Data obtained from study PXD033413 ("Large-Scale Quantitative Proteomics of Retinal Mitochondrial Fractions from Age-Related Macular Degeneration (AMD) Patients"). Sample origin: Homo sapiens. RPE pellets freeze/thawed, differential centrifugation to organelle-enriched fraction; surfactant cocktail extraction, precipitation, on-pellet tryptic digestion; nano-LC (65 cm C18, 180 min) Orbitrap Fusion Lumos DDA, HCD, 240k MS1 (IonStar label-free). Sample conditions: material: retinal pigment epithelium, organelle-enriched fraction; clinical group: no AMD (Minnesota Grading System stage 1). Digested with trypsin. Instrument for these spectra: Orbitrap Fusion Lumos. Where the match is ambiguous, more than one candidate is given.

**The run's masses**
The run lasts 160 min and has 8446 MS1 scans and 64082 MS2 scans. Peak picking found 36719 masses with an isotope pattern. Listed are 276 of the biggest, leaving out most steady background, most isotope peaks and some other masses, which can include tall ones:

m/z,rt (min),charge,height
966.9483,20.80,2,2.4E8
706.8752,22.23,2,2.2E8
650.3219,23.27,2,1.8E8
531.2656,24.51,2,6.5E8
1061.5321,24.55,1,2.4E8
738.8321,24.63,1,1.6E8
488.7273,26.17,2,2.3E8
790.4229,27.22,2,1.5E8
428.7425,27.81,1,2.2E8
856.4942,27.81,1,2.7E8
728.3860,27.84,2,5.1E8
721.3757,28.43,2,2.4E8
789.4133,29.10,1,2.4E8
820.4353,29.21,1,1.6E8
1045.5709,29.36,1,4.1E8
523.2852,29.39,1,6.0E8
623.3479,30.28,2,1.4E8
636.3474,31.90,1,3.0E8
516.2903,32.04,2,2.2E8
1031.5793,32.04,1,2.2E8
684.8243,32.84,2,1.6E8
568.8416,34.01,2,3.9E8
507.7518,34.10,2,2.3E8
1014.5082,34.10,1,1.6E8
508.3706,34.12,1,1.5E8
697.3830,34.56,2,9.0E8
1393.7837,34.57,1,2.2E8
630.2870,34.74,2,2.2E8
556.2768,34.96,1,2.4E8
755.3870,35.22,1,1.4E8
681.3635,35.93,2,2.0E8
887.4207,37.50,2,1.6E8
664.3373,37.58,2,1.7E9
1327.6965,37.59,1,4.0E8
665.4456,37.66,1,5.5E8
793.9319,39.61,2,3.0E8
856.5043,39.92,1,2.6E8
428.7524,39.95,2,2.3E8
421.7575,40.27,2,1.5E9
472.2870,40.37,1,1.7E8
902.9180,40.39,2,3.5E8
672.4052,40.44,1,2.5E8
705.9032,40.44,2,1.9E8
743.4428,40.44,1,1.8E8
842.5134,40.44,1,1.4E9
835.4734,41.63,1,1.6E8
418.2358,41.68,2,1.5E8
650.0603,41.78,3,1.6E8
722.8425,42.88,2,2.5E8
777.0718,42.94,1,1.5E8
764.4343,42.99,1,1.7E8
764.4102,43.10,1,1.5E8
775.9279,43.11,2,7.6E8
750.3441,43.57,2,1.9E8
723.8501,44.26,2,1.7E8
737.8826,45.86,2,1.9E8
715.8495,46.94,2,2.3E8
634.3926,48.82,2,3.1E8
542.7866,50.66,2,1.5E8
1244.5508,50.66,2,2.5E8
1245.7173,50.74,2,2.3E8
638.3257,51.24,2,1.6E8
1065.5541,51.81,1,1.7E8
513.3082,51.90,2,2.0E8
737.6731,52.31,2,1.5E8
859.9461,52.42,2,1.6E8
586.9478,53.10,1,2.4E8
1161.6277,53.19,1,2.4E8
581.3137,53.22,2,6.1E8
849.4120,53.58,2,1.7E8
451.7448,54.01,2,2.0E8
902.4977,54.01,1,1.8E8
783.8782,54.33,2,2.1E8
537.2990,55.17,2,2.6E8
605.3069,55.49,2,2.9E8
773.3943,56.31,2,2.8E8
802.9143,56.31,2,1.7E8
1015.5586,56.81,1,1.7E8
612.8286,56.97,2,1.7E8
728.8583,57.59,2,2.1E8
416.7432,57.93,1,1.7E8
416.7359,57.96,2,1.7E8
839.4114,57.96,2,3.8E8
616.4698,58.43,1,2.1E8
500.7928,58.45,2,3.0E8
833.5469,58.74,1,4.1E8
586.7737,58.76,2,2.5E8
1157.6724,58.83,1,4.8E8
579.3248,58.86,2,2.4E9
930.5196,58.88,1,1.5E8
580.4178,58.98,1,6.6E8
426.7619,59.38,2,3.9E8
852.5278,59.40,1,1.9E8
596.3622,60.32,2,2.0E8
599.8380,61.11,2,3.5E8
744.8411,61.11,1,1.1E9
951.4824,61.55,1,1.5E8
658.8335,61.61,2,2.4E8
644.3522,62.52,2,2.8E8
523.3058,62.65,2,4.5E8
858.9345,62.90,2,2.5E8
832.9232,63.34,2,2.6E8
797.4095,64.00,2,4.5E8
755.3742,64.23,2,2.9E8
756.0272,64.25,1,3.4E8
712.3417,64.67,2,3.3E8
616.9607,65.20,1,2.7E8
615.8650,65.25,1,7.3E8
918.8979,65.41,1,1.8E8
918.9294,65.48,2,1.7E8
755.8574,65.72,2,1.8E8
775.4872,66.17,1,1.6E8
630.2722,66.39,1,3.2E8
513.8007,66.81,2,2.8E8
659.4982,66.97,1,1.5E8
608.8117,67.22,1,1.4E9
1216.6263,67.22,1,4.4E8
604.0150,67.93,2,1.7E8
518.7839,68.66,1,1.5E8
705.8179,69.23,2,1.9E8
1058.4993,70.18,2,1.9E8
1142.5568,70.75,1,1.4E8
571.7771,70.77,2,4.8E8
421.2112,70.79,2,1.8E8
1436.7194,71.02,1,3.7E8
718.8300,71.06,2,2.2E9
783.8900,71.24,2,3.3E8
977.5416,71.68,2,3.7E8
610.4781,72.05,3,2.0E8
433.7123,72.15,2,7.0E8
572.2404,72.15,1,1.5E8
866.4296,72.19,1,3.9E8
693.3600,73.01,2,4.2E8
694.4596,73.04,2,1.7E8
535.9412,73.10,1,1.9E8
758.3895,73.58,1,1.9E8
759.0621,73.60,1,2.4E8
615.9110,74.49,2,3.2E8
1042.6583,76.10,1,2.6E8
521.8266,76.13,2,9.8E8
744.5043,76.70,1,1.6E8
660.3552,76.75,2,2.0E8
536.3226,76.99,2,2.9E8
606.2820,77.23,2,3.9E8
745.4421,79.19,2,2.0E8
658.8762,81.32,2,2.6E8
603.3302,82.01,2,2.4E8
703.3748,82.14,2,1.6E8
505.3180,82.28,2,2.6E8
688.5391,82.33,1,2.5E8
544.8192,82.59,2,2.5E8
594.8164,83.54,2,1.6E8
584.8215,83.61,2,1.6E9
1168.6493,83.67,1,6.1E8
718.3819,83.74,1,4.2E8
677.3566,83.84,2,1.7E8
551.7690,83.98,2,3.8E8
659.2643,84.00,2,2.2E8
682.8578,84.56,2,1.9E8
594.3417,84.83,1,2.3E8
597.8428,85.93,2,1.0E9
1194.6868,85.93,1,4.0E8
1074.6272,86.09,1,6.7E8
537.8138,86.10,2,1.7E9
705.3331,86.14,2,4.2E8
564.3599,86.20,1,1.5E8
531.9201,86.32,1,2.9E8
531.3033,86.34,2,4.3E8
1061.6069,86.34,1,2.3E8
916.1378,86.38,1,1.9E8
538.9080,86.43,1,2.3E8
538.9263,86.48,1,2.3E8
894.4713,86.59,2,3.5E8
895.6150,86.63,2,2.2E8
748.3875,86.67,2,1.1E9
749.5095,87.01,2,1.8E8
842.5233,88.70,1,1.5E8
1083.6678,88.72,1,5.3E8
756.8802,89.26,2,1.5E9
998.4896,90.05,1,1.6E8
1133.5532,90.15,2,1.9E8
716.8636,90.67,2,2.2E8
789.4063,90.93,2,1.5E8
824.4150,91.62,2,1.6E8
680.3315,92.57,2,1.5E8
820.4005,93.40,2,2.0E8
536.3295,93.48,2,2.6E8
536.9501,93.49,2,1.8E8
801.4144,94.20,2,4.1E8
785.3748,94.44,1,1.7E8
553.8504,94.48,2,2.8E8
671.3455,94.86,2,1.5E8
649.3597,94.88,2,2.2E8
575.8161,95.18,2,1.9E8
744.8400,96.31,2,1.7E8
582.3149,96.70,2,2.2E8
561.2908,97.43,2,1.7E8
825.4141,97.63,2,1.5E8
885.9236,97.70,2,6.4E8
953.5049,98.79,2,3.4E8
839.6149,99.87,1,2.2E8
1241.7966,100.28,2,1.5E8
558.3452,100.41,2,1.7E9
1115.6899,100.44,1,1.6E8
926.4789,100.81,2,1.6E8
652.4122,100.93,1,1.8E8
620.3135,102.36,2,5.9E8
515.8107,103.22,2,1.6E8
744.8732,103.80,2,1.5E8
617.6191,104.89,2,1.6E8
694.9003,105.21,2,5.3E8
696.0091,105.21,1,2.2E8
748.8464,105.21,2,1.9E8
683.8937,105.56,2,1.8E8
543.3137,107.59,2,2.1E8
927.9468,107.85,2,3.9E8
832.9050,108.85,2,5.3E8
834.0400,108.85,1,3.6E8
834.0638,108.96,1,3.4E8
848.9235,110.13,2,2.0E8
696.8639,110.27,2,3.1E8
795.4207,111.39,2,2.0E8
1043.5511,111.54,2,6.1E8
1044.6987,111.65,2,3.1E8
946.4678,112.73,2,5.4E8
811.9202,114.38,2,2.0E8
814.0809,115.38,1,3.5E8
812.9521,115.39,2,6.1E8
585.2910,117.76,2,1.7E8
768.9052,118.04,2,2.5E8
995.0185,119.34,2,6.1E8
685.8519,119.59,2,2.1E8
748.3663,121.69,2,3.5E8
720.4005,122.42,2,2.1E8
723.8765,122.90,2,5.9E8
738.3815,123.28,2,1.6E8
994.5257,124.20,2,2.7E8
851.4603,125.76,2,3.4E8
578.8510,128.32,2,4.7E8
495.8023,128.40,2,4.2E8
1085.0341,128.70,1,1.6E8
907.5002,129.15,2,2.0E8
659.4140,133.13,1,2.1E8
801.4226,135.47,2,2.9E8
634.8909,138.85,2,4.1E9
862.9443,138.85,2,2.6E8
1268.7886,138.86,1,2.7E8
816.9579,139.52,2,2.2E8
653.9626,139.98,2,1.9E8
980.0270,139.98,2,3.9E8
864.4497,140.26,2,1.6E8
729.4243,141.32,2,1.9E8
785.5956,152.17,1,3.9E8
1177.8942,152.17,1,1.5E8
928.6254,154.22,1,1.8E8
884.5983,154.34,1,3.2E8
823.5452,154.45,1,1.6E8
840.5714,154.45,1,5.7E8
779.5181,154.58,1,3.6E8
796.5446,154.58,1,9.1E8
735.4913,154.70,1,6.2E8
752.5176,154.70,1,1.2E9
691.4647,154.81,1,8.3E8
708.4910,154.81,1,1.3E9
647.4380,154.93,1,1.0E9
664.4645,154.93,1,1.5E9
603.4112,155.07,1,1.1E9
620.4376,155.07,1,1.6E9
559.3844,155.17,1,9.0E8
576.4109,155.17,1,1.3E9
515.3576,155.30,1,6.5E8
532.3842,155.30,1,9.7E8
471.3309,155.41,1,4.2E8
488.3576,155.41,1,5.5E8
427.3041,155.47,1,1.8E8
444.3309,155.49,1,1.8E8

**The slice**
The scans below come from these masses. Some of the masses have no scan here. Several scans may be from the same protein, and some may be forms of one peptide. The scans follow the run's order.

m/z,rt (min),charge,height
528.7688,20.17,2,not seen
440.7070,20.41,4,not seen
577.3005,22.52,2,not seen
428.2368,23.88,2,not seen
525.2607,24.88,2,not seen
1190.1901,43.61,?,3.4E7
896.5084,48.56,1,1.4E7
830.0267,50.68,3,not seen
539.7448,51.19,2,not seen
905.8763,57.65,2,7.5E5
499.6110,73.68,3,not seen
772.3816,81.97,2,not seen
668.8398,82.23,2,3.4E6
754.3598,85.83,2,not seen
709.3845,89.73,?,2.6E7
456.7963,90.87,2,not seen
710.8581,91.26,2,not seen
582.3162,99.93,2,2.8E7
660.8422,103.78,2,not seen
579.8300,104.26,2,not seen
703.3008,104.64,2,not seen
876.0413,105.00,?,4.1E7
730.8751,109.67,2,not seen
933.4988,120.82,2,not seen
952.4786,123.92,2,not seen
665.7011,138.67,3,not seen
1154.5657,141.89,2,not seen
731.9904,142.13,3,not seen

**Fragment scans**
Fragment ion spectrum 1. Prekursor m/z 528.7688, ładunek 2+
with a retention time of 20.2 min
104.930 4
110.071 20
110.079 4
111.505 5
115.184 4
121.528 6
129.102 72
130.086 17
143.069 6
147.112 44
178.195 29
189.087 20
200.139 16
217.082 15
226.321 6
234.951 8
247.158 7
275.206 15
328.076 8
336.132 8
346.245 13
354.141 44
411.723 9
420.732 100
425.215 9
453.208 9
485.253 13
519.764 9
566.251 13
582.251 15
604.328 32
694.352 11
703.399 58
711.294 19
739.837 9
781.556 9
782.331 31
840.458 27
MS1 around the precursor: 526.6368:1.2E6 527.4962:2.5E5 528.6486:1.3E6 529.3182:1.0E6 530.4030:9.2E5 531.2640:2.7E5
Interpreted peaks: imm H (110.071) | y1-H2O (129.102) | y1-NH3 (130.086) | y1 (147.112) | a2 (189.087) | internal AK (200.139) | b2 (217.082) | y2 (275.206) | b3-H2O (336.132) | y3 (346.245) | b3 (354.141) | y7-H2O^2 (411.723) | y7^2 (420.732) | a4 (425.215) | b4 (453.208) | y8^2 (485.253) | prec-H2O^2 (519.764) | b5 (582.251) | y5 (604.328) | y6 (703.399) | b6 (711.294) | b7 (782.331) | y7 (840.458)
Interpretation: SEHVEEAKK (confidence 0.99)
Protein: Syntaxin-3 (STX3, Q13277)

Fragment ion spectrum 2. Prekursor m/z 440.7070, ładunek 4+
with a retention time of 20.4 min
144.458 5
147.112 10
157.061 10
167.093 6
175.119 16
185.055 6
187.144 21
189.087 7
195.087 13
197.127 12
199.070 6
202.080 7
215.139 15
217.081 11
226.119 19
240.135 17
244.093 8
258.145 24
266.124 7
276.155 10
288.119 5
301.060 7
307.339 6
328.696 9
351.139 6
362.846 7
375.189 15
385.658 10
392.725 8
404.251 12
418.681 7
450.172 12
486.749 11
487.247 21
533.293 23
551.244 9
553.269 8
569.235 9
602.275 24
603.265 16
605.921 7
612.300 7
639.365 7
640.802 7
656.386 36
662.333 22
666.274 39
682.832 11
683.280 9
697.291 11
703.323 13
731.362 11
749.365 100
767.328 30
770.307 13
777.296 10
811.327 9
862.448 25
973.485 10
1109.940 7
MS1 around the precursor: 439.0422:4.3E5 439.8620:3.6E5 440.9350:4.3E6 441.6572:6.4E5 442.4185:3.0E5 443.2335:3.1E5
Interpreted peaks: y1 (147.112) | internal GH-CO (167.093) | b2-NH3 (185.055) | internal ST (189.087) | internal GH (195.087) | internal TD-H2O (199.070) | b2 (202.080) | internal TD (217.081) | internal DQ (244.093) | y2-H2O (258.145) | internal GHA (266.124) | y2 (276.155) | y6^2 (375.189) | b8^2 (385.658) | y3 (404.251) | b5-NH3 (450.172) | y8-H2O^2 (486.749) | y8-NH3^2 (487.247) | y4 (533.293) | y9^2 (553.269) | y5 (662.333) | y12^2 (682.832) | y6-H2O (731.362) | y6 (749.365) | b8 (770.307) | y7 (862.448) | y8-NH3 (973.485)
Interpretation: SNGHASTDQLSEEKEK (confidence 0.99)
Protein: Ras-related protein Rab-27A (RAB27A, P51159)

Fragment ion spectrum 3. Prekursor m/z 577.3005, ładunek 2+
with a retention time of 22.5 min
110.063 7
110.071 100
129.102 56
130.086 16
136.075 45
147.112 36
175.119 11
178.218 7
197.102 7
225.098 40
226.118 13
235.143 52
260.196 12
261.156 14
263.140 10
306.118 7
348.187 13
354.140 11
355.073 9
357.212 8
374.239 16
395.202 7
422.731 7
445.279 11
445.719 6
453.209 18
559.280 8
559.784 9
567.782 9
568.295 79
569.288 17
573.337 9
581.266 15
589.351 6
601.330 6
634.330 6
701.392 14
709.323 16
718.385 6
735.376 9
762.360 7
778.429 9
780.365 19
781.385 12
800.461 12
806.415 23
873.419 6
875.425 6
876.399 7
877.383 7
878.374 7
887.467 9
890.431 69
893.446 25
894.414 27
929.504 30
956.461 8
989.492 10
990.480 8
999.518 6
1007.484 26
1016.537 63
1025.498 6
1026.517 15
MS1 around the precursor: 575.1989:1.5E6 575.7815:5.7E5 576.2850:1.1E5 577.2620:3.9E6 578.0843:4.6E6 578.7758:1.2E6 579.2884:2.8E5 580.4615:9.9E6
Interpreted peaks: imm H (110.071) | y1-H2O (129.102) | y1-NH3 (130.086) | y1 (147.112) | a2 (197.102) | b2 (225.098) | y2 (260.196) | b3 (354.140) | y3-NH3 (357.212) | y3 (374.239) | y4 (445.279) | b4 (453.209) | prec-H2O^2 (568.295) | y5 (573.337) | b5 (581.266) | y6 (701.392) | b6 (709.323) | b7-H2O (762.360) | b7 (780.365) | y7 (800.461) | b8-H2O (876.399) | b8-NH3 (877.383) | b8 (894.414) | y8 (929.504) | y9-NH3 (999.518) | b9 (1007.484) | y9 (1016.537)
Interpretation: HSEVQQANLK (confidence 0.99)
Protein: Coatomer subunit beta' (COPB2, P35606)

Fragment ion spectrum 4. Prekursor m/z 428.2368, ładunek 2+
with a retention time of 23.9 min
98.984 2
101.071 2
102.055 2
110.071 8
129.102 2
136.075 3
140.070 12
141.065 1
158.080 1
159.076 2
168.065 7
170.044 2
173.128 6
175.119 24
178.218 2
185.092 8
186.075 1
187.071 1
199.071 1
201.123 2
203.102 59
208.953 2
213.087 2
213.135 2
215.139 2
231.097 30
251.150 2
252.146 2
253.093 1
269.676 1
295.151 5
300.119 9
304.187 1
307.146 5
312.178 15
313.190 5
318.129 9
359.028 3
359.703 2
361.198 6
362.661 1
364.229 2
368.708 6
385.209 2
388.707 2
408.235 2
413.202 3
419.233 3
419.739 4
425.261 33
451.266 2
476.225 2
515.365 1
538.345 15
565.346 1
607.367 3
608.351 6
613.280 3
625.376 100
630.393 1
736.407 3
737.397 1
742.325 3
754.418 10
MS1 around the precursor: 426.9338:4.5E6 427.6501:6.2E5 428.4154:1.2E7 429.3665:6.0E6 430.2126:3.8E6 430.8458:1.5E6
Interpreted peaks: imm E (102.055) | imm H (110.071) | internal SI-CO (173.128) | y1 (175.119) | internal SI (201.123) | a2 (203.102) | b2-H2O (213.087) | b2 (231.097) | internal IH (251.150) | y4^2 (269.676) | y2-NH3 (295.151) | b3-H2O (300.119) | y5-H2O^2 (304.187) | y2 (312.178) | y5^2 (313.190) | b3 (318.129) | y6-H2O^2 (368.708) | y3-NH3 (408.235) | b4-H2O (413.202) | prec-H2O^2 (419.233) | y3 (425.261) | internal SIIH (451.266) | y4 (538.345) | y5-H2O (607.367) | y5-NH3 (608.351) | y5 (625.376) | y6-H2O (736.407) | y6-NH3 (737.397) | y6 (754.418)
Interpretation: TESIIHR (confidence 0.99)
Protein: Pigment epithelium-derived factor (SERPINF1, P36955)

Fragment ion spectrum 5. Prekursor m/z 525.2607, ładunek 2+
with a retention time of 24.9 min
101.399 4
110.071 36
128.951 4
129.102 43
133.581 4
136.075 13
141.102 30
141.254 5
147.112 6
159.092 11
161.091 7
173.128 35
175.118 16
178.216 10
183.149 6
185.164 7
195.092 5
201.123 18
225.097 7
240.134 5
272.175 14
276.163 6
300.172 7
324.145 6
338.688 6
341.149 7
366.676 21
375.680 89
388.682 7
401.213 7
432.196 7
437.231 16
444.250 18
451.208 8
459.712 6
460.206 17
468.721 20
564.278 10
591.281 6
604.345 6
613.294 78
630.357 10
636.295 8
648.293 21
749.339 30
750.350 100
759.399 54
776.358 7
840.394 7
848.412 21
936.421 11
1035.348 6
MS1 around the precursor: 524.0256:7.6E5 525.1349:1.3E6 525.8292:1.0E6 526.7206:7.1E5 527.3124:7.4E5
Interpreted peaks: imm H (110.071) | imm Y (136.075) | imm W (159.092) | y1 (175.118) | internal HS (225.097) | a2 (272.175) | b2 (300.172) | internal WH (324.145) | y6-H2O^2 (366.676) | y6^2 (375.680) | b3 (437.231) | y7-H2O^2 (459.712) | y7-NH3^2 (460.206) | y7^2 (468.721) | y5 (613.294) | y6 (750.350) | y7 (936.421)
Interpretation: IWHSSTYR (confidence 0.95)
Protein: Coatomer subunit beta' (COPB2, P35606)

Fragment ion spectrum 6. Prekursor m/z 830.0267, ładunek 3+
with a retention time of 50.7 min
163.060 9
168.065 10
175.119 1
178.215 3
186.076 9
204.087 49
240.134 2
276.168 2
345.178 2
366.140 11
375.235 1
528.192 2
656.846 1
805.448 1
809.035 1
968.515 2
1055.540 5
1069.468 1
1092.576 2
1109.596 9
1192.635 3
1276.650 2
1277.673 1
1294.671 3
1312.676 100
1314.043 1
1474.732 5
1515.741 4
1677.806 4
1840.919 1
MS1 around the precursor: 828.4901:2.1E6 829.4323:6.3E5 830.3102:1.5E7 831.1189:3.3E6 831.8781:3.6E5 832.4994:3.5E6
Interpreted peaks: HexNAc-2H2O (168.065) | y1 (175.119) | HexNAc-H2O (186.076) | HexNAc (204.087) | b3-H2O (240.134) | y2 (276.168) | b4 (345.178) | HexHexNAc (366.140) | y3 (375.235) | Hex2HexNAc (528.192) | Y1^2 (656.846) | Y0 (1109.596) | Y1 (1312.676) | Y2 (1515.741) | Y3 (1677.806)
Interpretation: GSLSYLN(HexNAc2Hex6)VTR (confidence 0.90)
Protein: Cathepsin D (CTSD, P07339)

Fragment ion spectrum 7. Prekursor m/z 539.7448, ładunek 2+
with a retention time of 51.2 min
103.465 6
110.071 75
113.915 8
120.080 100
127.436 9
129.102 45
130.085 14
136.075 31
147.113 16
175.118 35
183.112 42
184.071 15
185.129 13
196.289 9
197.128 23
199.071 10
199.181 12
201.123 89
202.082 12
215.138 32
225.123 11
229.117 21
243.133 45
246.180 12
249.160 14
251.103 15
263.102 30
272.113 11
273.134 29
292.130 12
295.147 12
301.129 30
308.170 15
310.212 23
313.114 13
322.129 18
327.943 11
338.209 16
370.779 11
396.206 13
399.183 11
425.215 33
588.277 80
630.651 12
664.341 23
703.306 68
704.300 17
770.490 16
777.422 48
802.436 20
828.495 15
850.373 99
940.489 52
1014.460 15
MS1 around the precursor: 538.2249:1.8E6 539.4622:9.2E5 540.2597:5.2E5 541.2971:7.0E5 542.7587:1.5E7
Interpreted peaks: imm F (120.080) | imm Y (136.075) | y1 (175.118) | a2 (201.123) | b2 (229.117) | y3 (425.215) | y4 (588.277) | y5 (703.306) | y6 (850.373)
Interpretation: EVFDYSYR (confidence 0.99)
Protein: Sorting nexin-25 (SNX25, Q9H3E2)

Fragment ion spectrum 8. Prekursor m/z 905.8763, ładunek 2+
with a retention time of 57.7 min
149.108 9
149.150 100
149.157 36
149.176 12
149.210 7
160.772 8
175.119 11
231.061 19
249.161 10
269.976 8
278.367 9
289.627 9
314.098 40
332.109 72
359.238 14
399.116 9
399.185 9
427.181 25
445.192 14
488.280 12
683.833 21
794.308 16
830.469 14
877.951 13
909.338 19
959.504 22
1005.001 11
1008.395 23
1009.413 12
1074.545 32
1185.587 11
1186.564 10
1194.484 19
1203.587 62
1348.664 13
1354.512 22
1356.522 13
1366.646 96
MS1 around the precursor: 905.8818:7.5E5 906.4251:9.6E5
Interpreted peaks: y1 (175.119) | y7 (794.308) | y8 (909.338) | y9 (1008.395) | y10 (1194.484) | y11 (1354.512)
Interpretation: GQGTIC(cam)WVDC(cam)GDAESR (confidence 0.90)
Protein: Protein disulfide-isomerase A5 (PDIA5, Q14554)
Probably mixed in: DDTIYEDEDVKEAIR (2+), giving b2 (231.061) | b3 (332.109) | y3 (359.238) | b4 (445.192) | y4 (488.280) | y7 (830.469) | y9 (1074.545) | y10 (1203.587) | y11 (1366.646)

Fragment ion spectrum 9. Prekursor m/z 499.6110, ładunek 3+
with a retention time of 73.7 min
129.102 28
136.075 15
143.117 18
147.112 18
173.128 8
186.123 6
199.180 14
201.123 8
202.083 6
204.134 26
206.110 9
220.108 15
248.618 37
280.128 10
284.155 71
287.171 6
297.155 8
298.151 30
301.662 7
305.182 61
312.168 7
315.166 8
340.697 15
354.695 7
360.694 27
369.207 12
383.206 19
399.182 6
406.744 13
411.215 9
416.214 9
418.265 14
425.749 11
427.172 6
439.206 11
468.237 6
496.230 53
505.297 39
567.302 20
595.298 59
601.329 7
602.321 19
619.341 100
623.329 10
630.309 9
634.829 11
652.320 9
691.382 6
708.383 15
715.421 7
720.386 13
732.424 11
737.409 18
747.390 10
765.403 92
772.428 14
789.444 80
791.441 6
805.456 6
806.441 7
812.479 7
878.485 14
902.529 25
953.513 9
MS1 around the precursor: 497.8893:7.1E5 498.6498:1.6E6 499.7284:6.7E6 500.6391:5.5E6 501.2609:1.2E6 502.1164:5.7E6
Interpreted peaks: y1-H2O (129.102) | y1 (147.112) | y2-H2O (186.123) | y4-NH3^2 (201.123) | internal NS (202.083) | y2 (204.134) | b4^2 (220.108) | b5^2 (248.618) | y3-H2O (287.171) | internal INS-H2O (297.155) | b6^2 (298.151) | y6-NH3^2 (301.662) | y3 (305.182) | internal INS (315.166) | b7^2 (354.695) | b8^2 (383.206) | a4 (411.215) | internal NSIT (416.214) | y4 (418.265) | b4 (439.206) | a5 (468.237) | b5 (496.230) | y5 (505.297) | a6 (567.302) | b6 (595.298) | y6-H2O (601.329) | y6 (619.341) | y14-H2O^2 (691.382) | b7 (708.383) | y7 (732.424) | a8 (737.409) | b8-H2O (747.390) | b8 (765.403) | y8 (789.444) | b9 (878.485) | y9 (902.529)
Interpretation: PGFHGVLGINSITGK (confidence 0.99)
Protein: Anoctamin-10 (ANO10, Q9NW15)

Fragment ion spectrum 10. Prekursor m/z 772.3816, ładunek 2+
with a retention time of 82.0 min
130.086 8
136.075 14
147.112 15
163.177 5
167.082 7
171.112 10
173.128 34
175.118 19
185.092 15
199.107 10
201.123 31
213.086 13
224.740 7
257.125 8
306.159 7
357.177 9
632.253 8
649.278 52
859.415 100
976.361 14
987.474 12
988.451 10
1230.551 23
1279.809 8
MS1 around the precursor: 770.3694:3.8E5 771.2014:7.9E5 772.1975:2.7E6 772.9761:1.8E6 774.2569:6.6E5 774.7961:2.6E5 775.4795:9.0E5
Interpreted peaks: a2 (173.128) | y1 (175.118) | b2 (201.123) | internal QQ (257.125) | internal LDQ (357.177) | y5-NH3 (632.253) | y5 (649.278) | y7 (859.415) | y8 (987.474) | y10 (1230.551)
Interpretation: TVLDQQPIPMMDR (confidence 0.99)
Protein: Rod cGMP-specific 3',5'-cyclic phosphodiesterase subunit beta (PDE6B, P35913)

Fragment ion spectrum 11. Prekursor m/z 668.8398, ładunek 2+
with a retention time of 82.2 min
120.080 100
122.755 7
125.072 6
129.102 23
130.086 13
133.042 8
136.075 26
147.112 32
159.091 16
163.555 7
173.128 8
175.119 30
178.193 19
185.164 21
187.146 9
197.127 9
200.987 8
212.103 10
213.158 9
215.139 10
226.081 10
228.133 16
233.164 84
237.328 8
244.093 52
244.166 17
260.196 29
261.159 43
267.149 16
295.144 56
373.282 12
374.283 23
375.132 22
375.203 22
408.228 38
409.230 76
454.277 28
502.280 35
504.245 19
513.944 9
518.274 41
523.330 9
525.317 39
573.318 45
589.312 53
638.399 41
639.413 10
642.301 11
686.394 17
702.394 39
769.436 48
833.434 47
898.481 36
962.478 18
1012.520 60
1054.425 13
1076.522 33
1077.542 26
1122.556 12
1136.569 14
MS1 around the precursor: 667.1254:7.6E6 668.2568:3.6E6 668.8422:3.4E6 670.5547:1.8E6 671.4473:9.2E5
Interpreted peaks: imm F (120.080) | y1 (175.119) | a2 (233.164) | b2 (261.159) | internal NEM (375.132) | b3 (375.203) | y4-CH4SO (454.277) | b4 (504.245) | y4 (518.274) | y5-CH4SO (525.317) | y5 (589.312) | y6-CH4SO (638.399) | y6 (702.394) | y7-CH4SO (769.436) | y7 (833.434) | y8-CH4SO (898.481) | y8 (962.478) | y9-CH4SO (1012.520) | y9 (1076.522)
Interpretation: FLNEMIAPVM(ox)R (confidence 0.90) or FLNEM(ox)IAPVMR (confidence 0.05)
Protein: Prenylcysteine oxidase 1 (PCYOX1, Q9UHG3)

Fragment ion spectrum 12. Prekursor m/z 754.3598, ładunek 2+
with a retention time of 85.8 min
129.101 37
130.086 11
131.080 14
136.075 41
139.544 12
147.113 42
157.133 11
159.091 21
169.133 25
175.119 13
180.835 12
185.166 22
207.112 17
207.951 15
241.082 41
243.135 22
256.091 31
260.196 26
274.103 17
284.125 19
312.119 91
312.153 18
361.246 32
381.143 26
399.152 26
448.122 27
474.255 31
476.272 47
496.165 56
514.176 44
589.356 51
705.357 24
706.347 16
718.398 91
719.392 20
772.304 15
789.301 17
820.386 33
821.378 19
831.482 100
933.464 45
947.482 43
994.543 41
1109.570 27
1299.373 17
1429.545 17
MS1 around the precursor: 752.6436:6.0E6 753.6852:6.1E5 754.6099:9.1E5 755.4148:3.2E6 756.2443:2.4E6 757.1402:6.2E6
Interpreted peaks: y1-H2O (129.101) | y1-NH3 (130.086) | imm Y (136.075) | y1 (147.113) | b2 (241.082) | internal LE (243.135) | internal ASD-H2O (256.091) | y2 (260.196) | internal ASD (274.103) | a3 (284.125) | b3 (312.119) | y3 (361.246) | b4-H2O (381.143) | b4 (399.152) | y4 (476.272) | b5-H2O (496.165) | b5 (514.176) | y5 (589.356) | y6 (718.398) | y7 (831.482) | y8 (994.543) | y9 (1109.570)
Interpretation: (pyro)-EEASDYLELDTIK (confidence 0.75)
Protein: Endoplasmin (HSP90B1, P14625), if the peptide is right

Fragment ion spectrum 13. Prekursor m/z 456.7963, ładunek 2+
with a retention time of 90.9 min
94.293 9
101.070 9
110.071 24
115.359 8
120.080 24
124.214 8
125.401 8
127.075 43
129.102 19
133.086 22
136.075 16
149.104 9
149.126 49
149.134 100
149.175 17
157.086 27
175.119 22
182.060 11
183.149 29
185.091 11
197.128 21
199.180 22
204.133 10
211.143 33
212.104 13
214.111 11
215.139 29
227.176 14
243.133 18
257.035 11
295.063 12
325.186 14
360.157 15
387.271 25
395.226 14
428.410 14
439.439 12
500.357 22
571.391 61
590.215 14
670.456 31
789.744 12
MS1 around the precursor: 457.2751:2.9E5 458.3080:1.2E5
Interpreted peaks: y1 (175.119) | a2 (215.139) | b2 (243.133) | y3 (387.271) | b4-H2O (395.226) | y4 (500.357) | y5 (571.391) | y6 (670.456)
Interpretation: ELVALLVR (confidence 0.99)
Protein: Cytochrome P450 1B1 (CYP1B1, Q16678)

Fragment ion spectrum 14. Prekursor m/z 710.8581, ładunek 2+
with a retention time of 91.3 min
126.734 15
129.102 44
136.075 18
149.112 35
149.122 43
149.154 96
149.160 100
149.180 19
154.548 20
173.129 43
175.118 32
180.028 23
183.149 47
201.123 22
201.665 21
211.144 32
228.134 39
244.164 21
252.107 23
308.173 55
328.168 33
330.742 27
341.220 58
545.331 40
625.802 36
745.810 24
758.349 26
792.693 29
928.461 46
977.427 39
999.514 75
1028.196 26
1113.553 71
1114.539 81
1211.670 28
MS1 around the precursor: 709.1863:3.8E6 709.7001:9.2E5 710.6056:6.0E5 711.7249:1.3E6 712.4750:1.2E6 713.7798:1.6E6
Interpreted peaks: y1 (175.118) | b3 (308.173) | y10^2 (625.802) | y7 (928.461) | y8 (999.514) | y9 (1113.553)
Interpretation: LGHNAFSWVFSR (confidence 0.90)
Protein: B box and SPRY domain-containing protein (BSPRY, Q5W0U4)

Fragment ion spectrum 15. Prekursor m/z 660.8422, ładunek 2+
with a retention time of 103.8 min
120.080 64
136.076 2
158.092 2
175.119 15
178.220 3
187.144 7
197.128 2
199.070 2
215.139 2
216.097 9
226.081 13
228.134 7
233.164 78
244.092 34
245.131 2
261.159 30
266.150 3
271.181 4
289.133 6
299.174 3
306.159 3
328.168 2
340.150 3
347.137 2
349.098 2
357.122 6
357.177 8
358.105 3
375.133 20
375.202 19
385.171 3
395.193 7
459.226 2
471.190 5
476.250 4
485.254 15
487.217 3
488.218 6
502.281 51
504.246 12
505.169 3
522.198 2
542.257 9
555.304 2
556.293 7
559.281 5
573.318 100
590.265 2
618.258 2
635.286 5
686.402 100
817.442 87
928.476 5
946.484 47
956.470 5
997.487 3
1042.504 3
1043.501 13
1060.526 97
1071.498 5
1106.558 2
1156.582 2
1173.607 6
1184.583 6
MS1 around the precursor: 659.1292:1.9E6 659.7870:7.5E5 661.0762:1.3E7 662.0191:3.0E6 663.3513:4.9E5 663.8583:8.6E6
Against scan 11, this peptide measures about 16.00 Da lighter. Shared peaks include scan 11's b2, b3, b4 and y1. Shifted by that mass: scan 11's y4 to 502.281, y5 to 573.318, y6 to 686.402, y7 to 817.442, y8 to 946.484.
Interpreted peaks: imm F (120.080) | y1-NH3 (158.092) | y1 (175.119) | internal PV (197.128) | internal NE-CO (216.097) | internal NE-H2O (226.081) | internal LN (228.134) | a2 (233.164) | internal NE (244.092) | internal MI (245.131) | b2 (261.159) | y2-NH3 (289.133) | y2 (306.159) | internal PVM (328.168) | internal NEM-H2O (357.122) | internal LNE (357.177) | internal NEM (375.133) | b3 (375.202) | a4 (476.250) | y4-NH3 (485.254) | b4-NH3 (487.217) | internal LNEM (488.218) | y4 (502.281) | b4 (504.246) | y5-NH3 (556.293) | y5 (573.318) | b5-NH3 (618.258) | b5 (635.286) | y6 (686.402) | y7 (817.442) | y8-H2O (928.476) | y8 (946.484) | y9-NH3 (1043.501) | y9 (1060.526) | y10-NH3 (1156.582) | y10 (1173.607)
Interpretation: FLNEMIAPVMR (confidence 0.99)
Protein: Prenylcysteine oxidase 1 (PCYOX1, Q9UHG3)

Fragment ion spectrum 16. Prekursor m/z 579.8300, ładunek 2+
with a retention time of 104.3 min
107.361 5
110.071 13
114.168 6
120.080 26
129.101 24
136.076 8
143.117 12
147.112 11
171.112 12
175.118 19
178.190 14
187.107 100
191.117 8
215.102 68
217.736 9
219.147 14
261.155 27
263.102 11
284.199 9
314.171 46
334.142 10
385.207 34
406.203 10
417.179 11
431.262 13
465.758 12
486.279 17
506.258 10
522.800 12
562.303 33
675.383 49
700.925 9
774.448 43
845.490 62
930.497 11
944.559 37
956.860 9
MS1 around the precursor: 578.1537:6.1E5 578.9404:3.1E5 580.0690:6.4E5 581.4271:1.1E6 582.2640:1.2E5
Interpreted peaks: y1-H2O (129.101) | internal VA-CO (143.117) | y1 (147.112) | internal VA (171.112) | a2 (187.107) | b2 (215.102) | y2 (261.155) | internal AVI (284.199) | b3 (314.171) | b4 (385.207) | y4 (431.262) | y5 (562.303) | y6 (675.383) | y7 (774.448) | y8 (845.490) | y9 (944.559)
Interpretation: DVVAVIMAVNK (confidence 0.99)
Protein: Rod cGMP-specific 3',5'-cyclic phosphodiesterase subunit beta (PDE6B, P35913)

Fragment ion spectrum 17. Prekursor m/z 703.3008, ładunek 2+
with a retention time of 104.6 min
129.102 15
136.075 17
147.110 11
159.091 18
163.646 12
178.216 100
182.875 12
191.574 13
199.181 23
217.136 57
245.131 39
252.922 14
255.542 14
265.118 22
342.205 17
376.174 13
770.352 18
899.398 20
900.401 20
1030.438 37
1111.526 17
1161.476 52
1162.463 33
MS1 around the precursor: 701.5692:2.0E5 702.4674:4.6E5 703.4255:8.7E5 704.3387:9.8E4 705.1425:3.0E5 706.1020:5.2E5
Interpreted peaks: a2 (217.136) | b2 (245.131) | b3 (376.174) | y6 (770.352) | y7 (899.398) | y7 isotope (900.401) | y8 (1030.438) | y9 (1161.476)
Interpretation: MIMMEMTDFTR (confidence 0.90)
Protein: Catenin alpha-1 (CTNNA1, P35221) (or a close relative)

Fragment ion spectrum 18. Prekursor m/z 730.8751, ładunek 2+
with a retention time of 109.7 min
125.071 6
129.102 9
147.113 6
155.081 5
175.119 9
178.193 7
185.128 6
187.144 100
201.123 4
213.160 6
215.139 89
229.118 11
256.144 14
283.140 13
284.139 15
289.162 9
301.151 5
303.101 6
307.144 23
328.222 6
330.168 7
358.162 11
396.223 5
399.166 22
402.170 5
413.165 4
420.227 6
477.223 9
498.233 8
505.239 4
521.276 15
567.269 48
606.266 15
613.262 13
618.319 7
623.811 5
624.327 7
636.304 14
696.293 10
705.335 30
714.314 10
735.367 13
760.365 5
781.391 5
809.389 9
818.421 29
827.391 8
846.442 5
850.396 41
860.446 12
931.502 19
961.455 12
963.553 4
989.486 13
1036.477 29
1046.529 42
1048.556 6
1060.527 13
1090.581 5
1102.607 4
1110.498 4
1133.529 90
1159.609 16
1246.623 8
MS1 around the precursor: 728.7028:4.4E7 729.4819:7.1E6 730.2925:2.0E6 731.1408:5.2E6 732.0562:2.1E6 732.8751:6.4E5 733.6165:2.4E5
Interpreted peaks: y1-H2O (129.102) | y1 (147.113) | a2 (187.144) | b2 (215.139) | internal PW-CO (256.144) | internal PW (284.139) | y2 (307.144) | b3 (328.222) | internal DTI (330.168) | internal PWD (399.166) | y3 (420.227) | internal PWDV (498.233) | y4 (521.276) | y9^2 (567.269) | internal PWDVD (613.262) | y10^2 (623.811) | y5 (636.304) | internal PWDVDT (714.314) | y6 (735.367) | y7 (850.396) | y8 (1036.477) | y9 (1133.529) | y10 (1246.623)
Interpretation: TIIPWDVDTIC(cam)K (confidence 0.99)
Protein: 2-oxoisovalerate dehydrogenase subunit beta, mitochondrial (BCKDHB, P21953)

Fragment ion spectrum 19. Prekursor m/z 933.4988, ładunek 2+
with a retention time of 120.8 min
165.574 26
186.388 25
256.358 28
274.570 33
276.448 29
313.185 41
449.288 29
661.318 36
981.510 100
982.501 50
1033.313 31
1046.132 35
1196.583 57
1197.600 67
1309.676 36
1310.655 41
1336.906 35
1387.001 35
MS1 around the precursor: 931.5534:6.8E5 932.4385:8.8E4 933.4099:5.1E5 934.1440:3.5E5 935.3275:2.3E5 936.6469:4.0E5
Interpreted peaks: b3 (313.185) | y8 (981.510) | y10 (1196.583) | y11 (1309.676)
Interpretation: ALQMLLSQPVTYQAFR (confidence 0.90)
Protein: Bcl-2-like protein 13 (BCL2L13, Q9BXK5)

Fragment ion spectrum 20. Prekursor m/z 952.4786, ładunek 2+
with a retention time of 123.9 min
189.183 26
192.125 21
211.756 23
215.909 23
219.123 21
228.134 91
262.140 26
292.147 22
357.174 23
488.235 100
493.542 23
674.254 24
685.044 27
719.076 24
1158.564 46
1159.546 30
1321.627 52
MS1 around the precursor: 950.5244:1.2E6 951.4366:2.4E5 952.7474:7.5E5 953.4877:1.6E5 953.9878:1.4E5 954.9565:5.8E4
Interpreted peaks: b2 (228.134) | y2 (262.140) | y4 (488.235) | y11 (1321.627)
Interpretation: LNLELYGELEELPEDK (confidence 0.90)
Protein: Coiled-coil domain-containing protein 28A (CCDC28A, Q8IWP9)

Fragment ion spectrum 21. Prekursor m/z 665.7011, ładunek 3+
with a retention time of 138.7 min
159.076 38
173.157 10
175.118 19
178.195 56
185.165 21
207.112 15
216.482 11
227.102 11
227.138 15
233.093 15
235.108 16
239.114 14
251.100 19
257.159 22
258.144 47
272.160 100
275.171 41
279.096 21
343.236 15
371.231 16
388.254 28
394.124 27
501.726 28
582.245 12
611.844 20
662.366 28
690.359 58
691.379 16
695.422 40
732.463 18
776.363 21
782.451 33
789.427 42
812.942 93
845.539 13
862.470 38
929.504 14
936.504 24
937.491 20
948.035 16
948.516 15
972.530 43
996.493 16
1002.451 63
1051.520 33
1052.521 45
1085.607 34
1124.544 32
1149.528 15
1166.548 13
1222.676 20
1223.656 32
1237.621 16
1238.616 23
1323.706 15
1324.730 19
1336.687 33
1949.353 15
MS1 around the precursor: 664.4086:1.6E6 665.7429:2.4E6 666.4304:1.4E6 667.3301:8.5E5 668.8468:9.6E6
Interpreted peaks: b2 (159.076) | y2-H2O (257.159) | y2-NH3 (258.144) | b3 (272.160) | y2 (275.171) | b4 (371.231) | y3 (388.254) | y10^2 (611.844) | y11^2 (662.366) | y14^2 (812.942) | y15^2 (862.470) | y8 (972.530) | y9 (1085.607) | y10 (1222.676) | y11 (1323.706)
Interpretation: TGLVGMLTHLDDLQLIQK (confidence 0.99)
Protein: B box and SPRY domain-containing protein (BSPRY, Q5W0U4)

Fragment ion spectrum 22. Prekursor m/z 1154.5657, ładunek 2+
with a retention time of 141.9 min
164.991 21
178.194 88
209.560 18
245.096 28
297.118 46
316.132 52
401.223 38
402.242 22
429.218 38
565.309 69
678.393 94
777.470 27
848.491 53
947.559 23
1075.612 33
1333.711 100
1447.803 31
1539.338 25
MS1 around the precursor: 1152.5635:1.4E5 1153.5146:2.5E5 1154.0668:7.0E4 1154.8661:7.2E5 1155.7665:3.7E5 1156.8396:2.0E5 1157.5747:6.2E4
Interpreted peaks: internal PM(ox) (245.096) | b3 (297.118) | internal PM(ox)A (316.132) | y4 (402.242) | internal PM(ox)AI (429.218) | y5 (565.309) | y6 (678.393) | y7 (777.470) | y8 (848.491) | y9 (947.559) | y10 (1075.612) | y12 (1333.711)
Interpretation: (pyro)-QGQYSPM(ox)AIEEQVAVIYAGVR (confidence 0.90)
Protein: ATP synthase F(1) complex subunit alpha, mitochondrial (ATP5F1A, P25705)

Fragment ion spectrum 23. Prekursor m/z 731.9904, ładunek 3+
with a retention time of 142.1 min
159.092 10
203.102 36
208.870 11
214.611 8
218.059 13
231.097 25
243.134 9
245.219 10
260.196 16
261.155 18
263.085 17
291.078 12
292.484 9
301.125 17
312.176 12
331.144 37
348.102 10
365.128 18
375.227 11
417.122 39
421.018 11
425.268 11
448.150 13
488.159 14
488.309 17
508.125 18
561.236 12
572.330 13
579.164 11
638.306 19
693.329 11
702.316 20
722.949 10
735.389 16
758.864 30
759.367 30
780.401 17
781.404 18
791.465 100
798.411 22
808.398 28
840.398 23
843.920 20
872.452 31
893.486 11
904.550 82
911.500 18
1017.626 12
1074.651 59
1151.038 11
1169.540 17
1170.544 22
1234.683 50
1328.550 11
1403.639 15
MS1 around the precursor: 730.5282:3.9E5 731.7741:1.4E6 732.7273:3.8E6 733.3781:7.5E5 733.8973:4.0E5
Interpreted peaks: imm W (159.092) | a2 (263.085) | b2 (291.078) | y2 (312.176) | internal C(cam)AV (331.144) | b3 (348.102) | internal FGC(cam) (365.128) | b4 (508.125) | y4 (572.330) | b5 (579.164) | y10-H2O^2 (693.329) | y10^2 (702.316) | y5 (735.389) | y11^2 (758.864) | y11^2 isotope (759.367) | y12^2 (808.398) | y13^2 (843.920) | y6 (872.452) | y10 (1403.639)
Interpretation: C(pyrocam)FGC(cam)AVIEDTWHYFLHR (confidence 0.75)
Protein: Methylsterol monooxygenase 1 (MSMO1, Q15800), if the peptide is right

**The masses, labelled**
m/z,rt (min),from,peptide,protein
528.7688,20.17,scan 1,SEHVEEAKK,STX3
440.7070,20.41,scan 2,SNGHASTDQLSEEKEK,RAB27A
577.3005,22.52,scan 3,HSEVQQANLK,COPB2
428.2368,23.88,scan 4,TESIIHR,SERPINF1
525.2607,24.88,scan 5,IWHSSTYR,COPB2
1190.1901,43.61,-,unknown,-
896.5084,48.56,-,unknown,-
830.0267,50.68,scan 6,GSLSYLN(HexNAc2Hex6)VTR,CTSD
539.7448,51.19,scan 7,EVFDYSYR,SNX25
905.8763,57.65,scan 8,GQGTIC(cam)WVDC(cam)GDAESR,PDIA5
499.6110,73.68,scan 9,PGFHGVLGINSITGK,ANO10
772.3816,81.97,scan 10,TVLDQQPIPMMDR,PDE6B
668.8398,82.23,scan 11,FLNEMIAPVM(ox)R (site uncertain),PCYOX1
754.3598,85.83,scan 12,(pyro)-EEASDYLELDTIK (uncertain),"HSP90B1, if the peptide is right"
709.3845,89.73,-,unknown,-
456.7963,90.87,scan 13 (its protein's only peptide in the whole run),ELVALLVR,CYP1B1 (rests on one peptide)
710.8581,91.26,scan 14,LGHNAFSWVFSR,BSPRY
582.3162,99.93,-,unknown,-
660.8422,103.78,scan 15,FLNEMIAPVMR,PCYOX1
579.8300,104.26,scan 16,DVVAVIMAVNK,PDE6B
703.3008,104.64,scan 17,MIMMEMTDFTR,CTNNA1 (or a close relative)
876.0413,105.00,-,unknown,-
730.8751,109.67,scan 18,TIIPWDVDTIC(cam)K,BCKDHB
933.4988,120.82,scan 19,ALQMLLSQPVTYQAFR,BCL2L13
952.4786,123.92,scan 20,LNLELYGELEELPEDK,CCDC28A
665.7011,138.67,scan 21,TGLVGMLTHLDDLQLIQK,BSPRY
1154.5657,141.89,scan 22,(pyro)-QGQYSPM(ox)AIEEQVAVIYAGVR,ATP5F1A
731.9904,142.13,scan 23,C(pyrocam)FGC(cam)AVIEDTWHYFLHR (uncertain),"MSMO1, if the peptide is right"

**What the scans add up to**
- Scans 3 and 5: 2 peptides of Coatomer subunit beta' (COPB2, P35606). These scans cover residues 255-262 and 319-328 of its 906 residues.
- Scans 10 and 16: 2 peptides of Rod cGMP-specific 3',5'-cyclic phosphodiesterase subunit beta (PDE6B, P35913). These scans cover residues 185-195 and 749-761 of its 854 residues.
- Scans 14 and 21: 2 peptides of B box and SPRY domain-containing protein (BSPRY, Q5W0U4). These scans cover residues 162-179 and 318-329 of its 402 residues.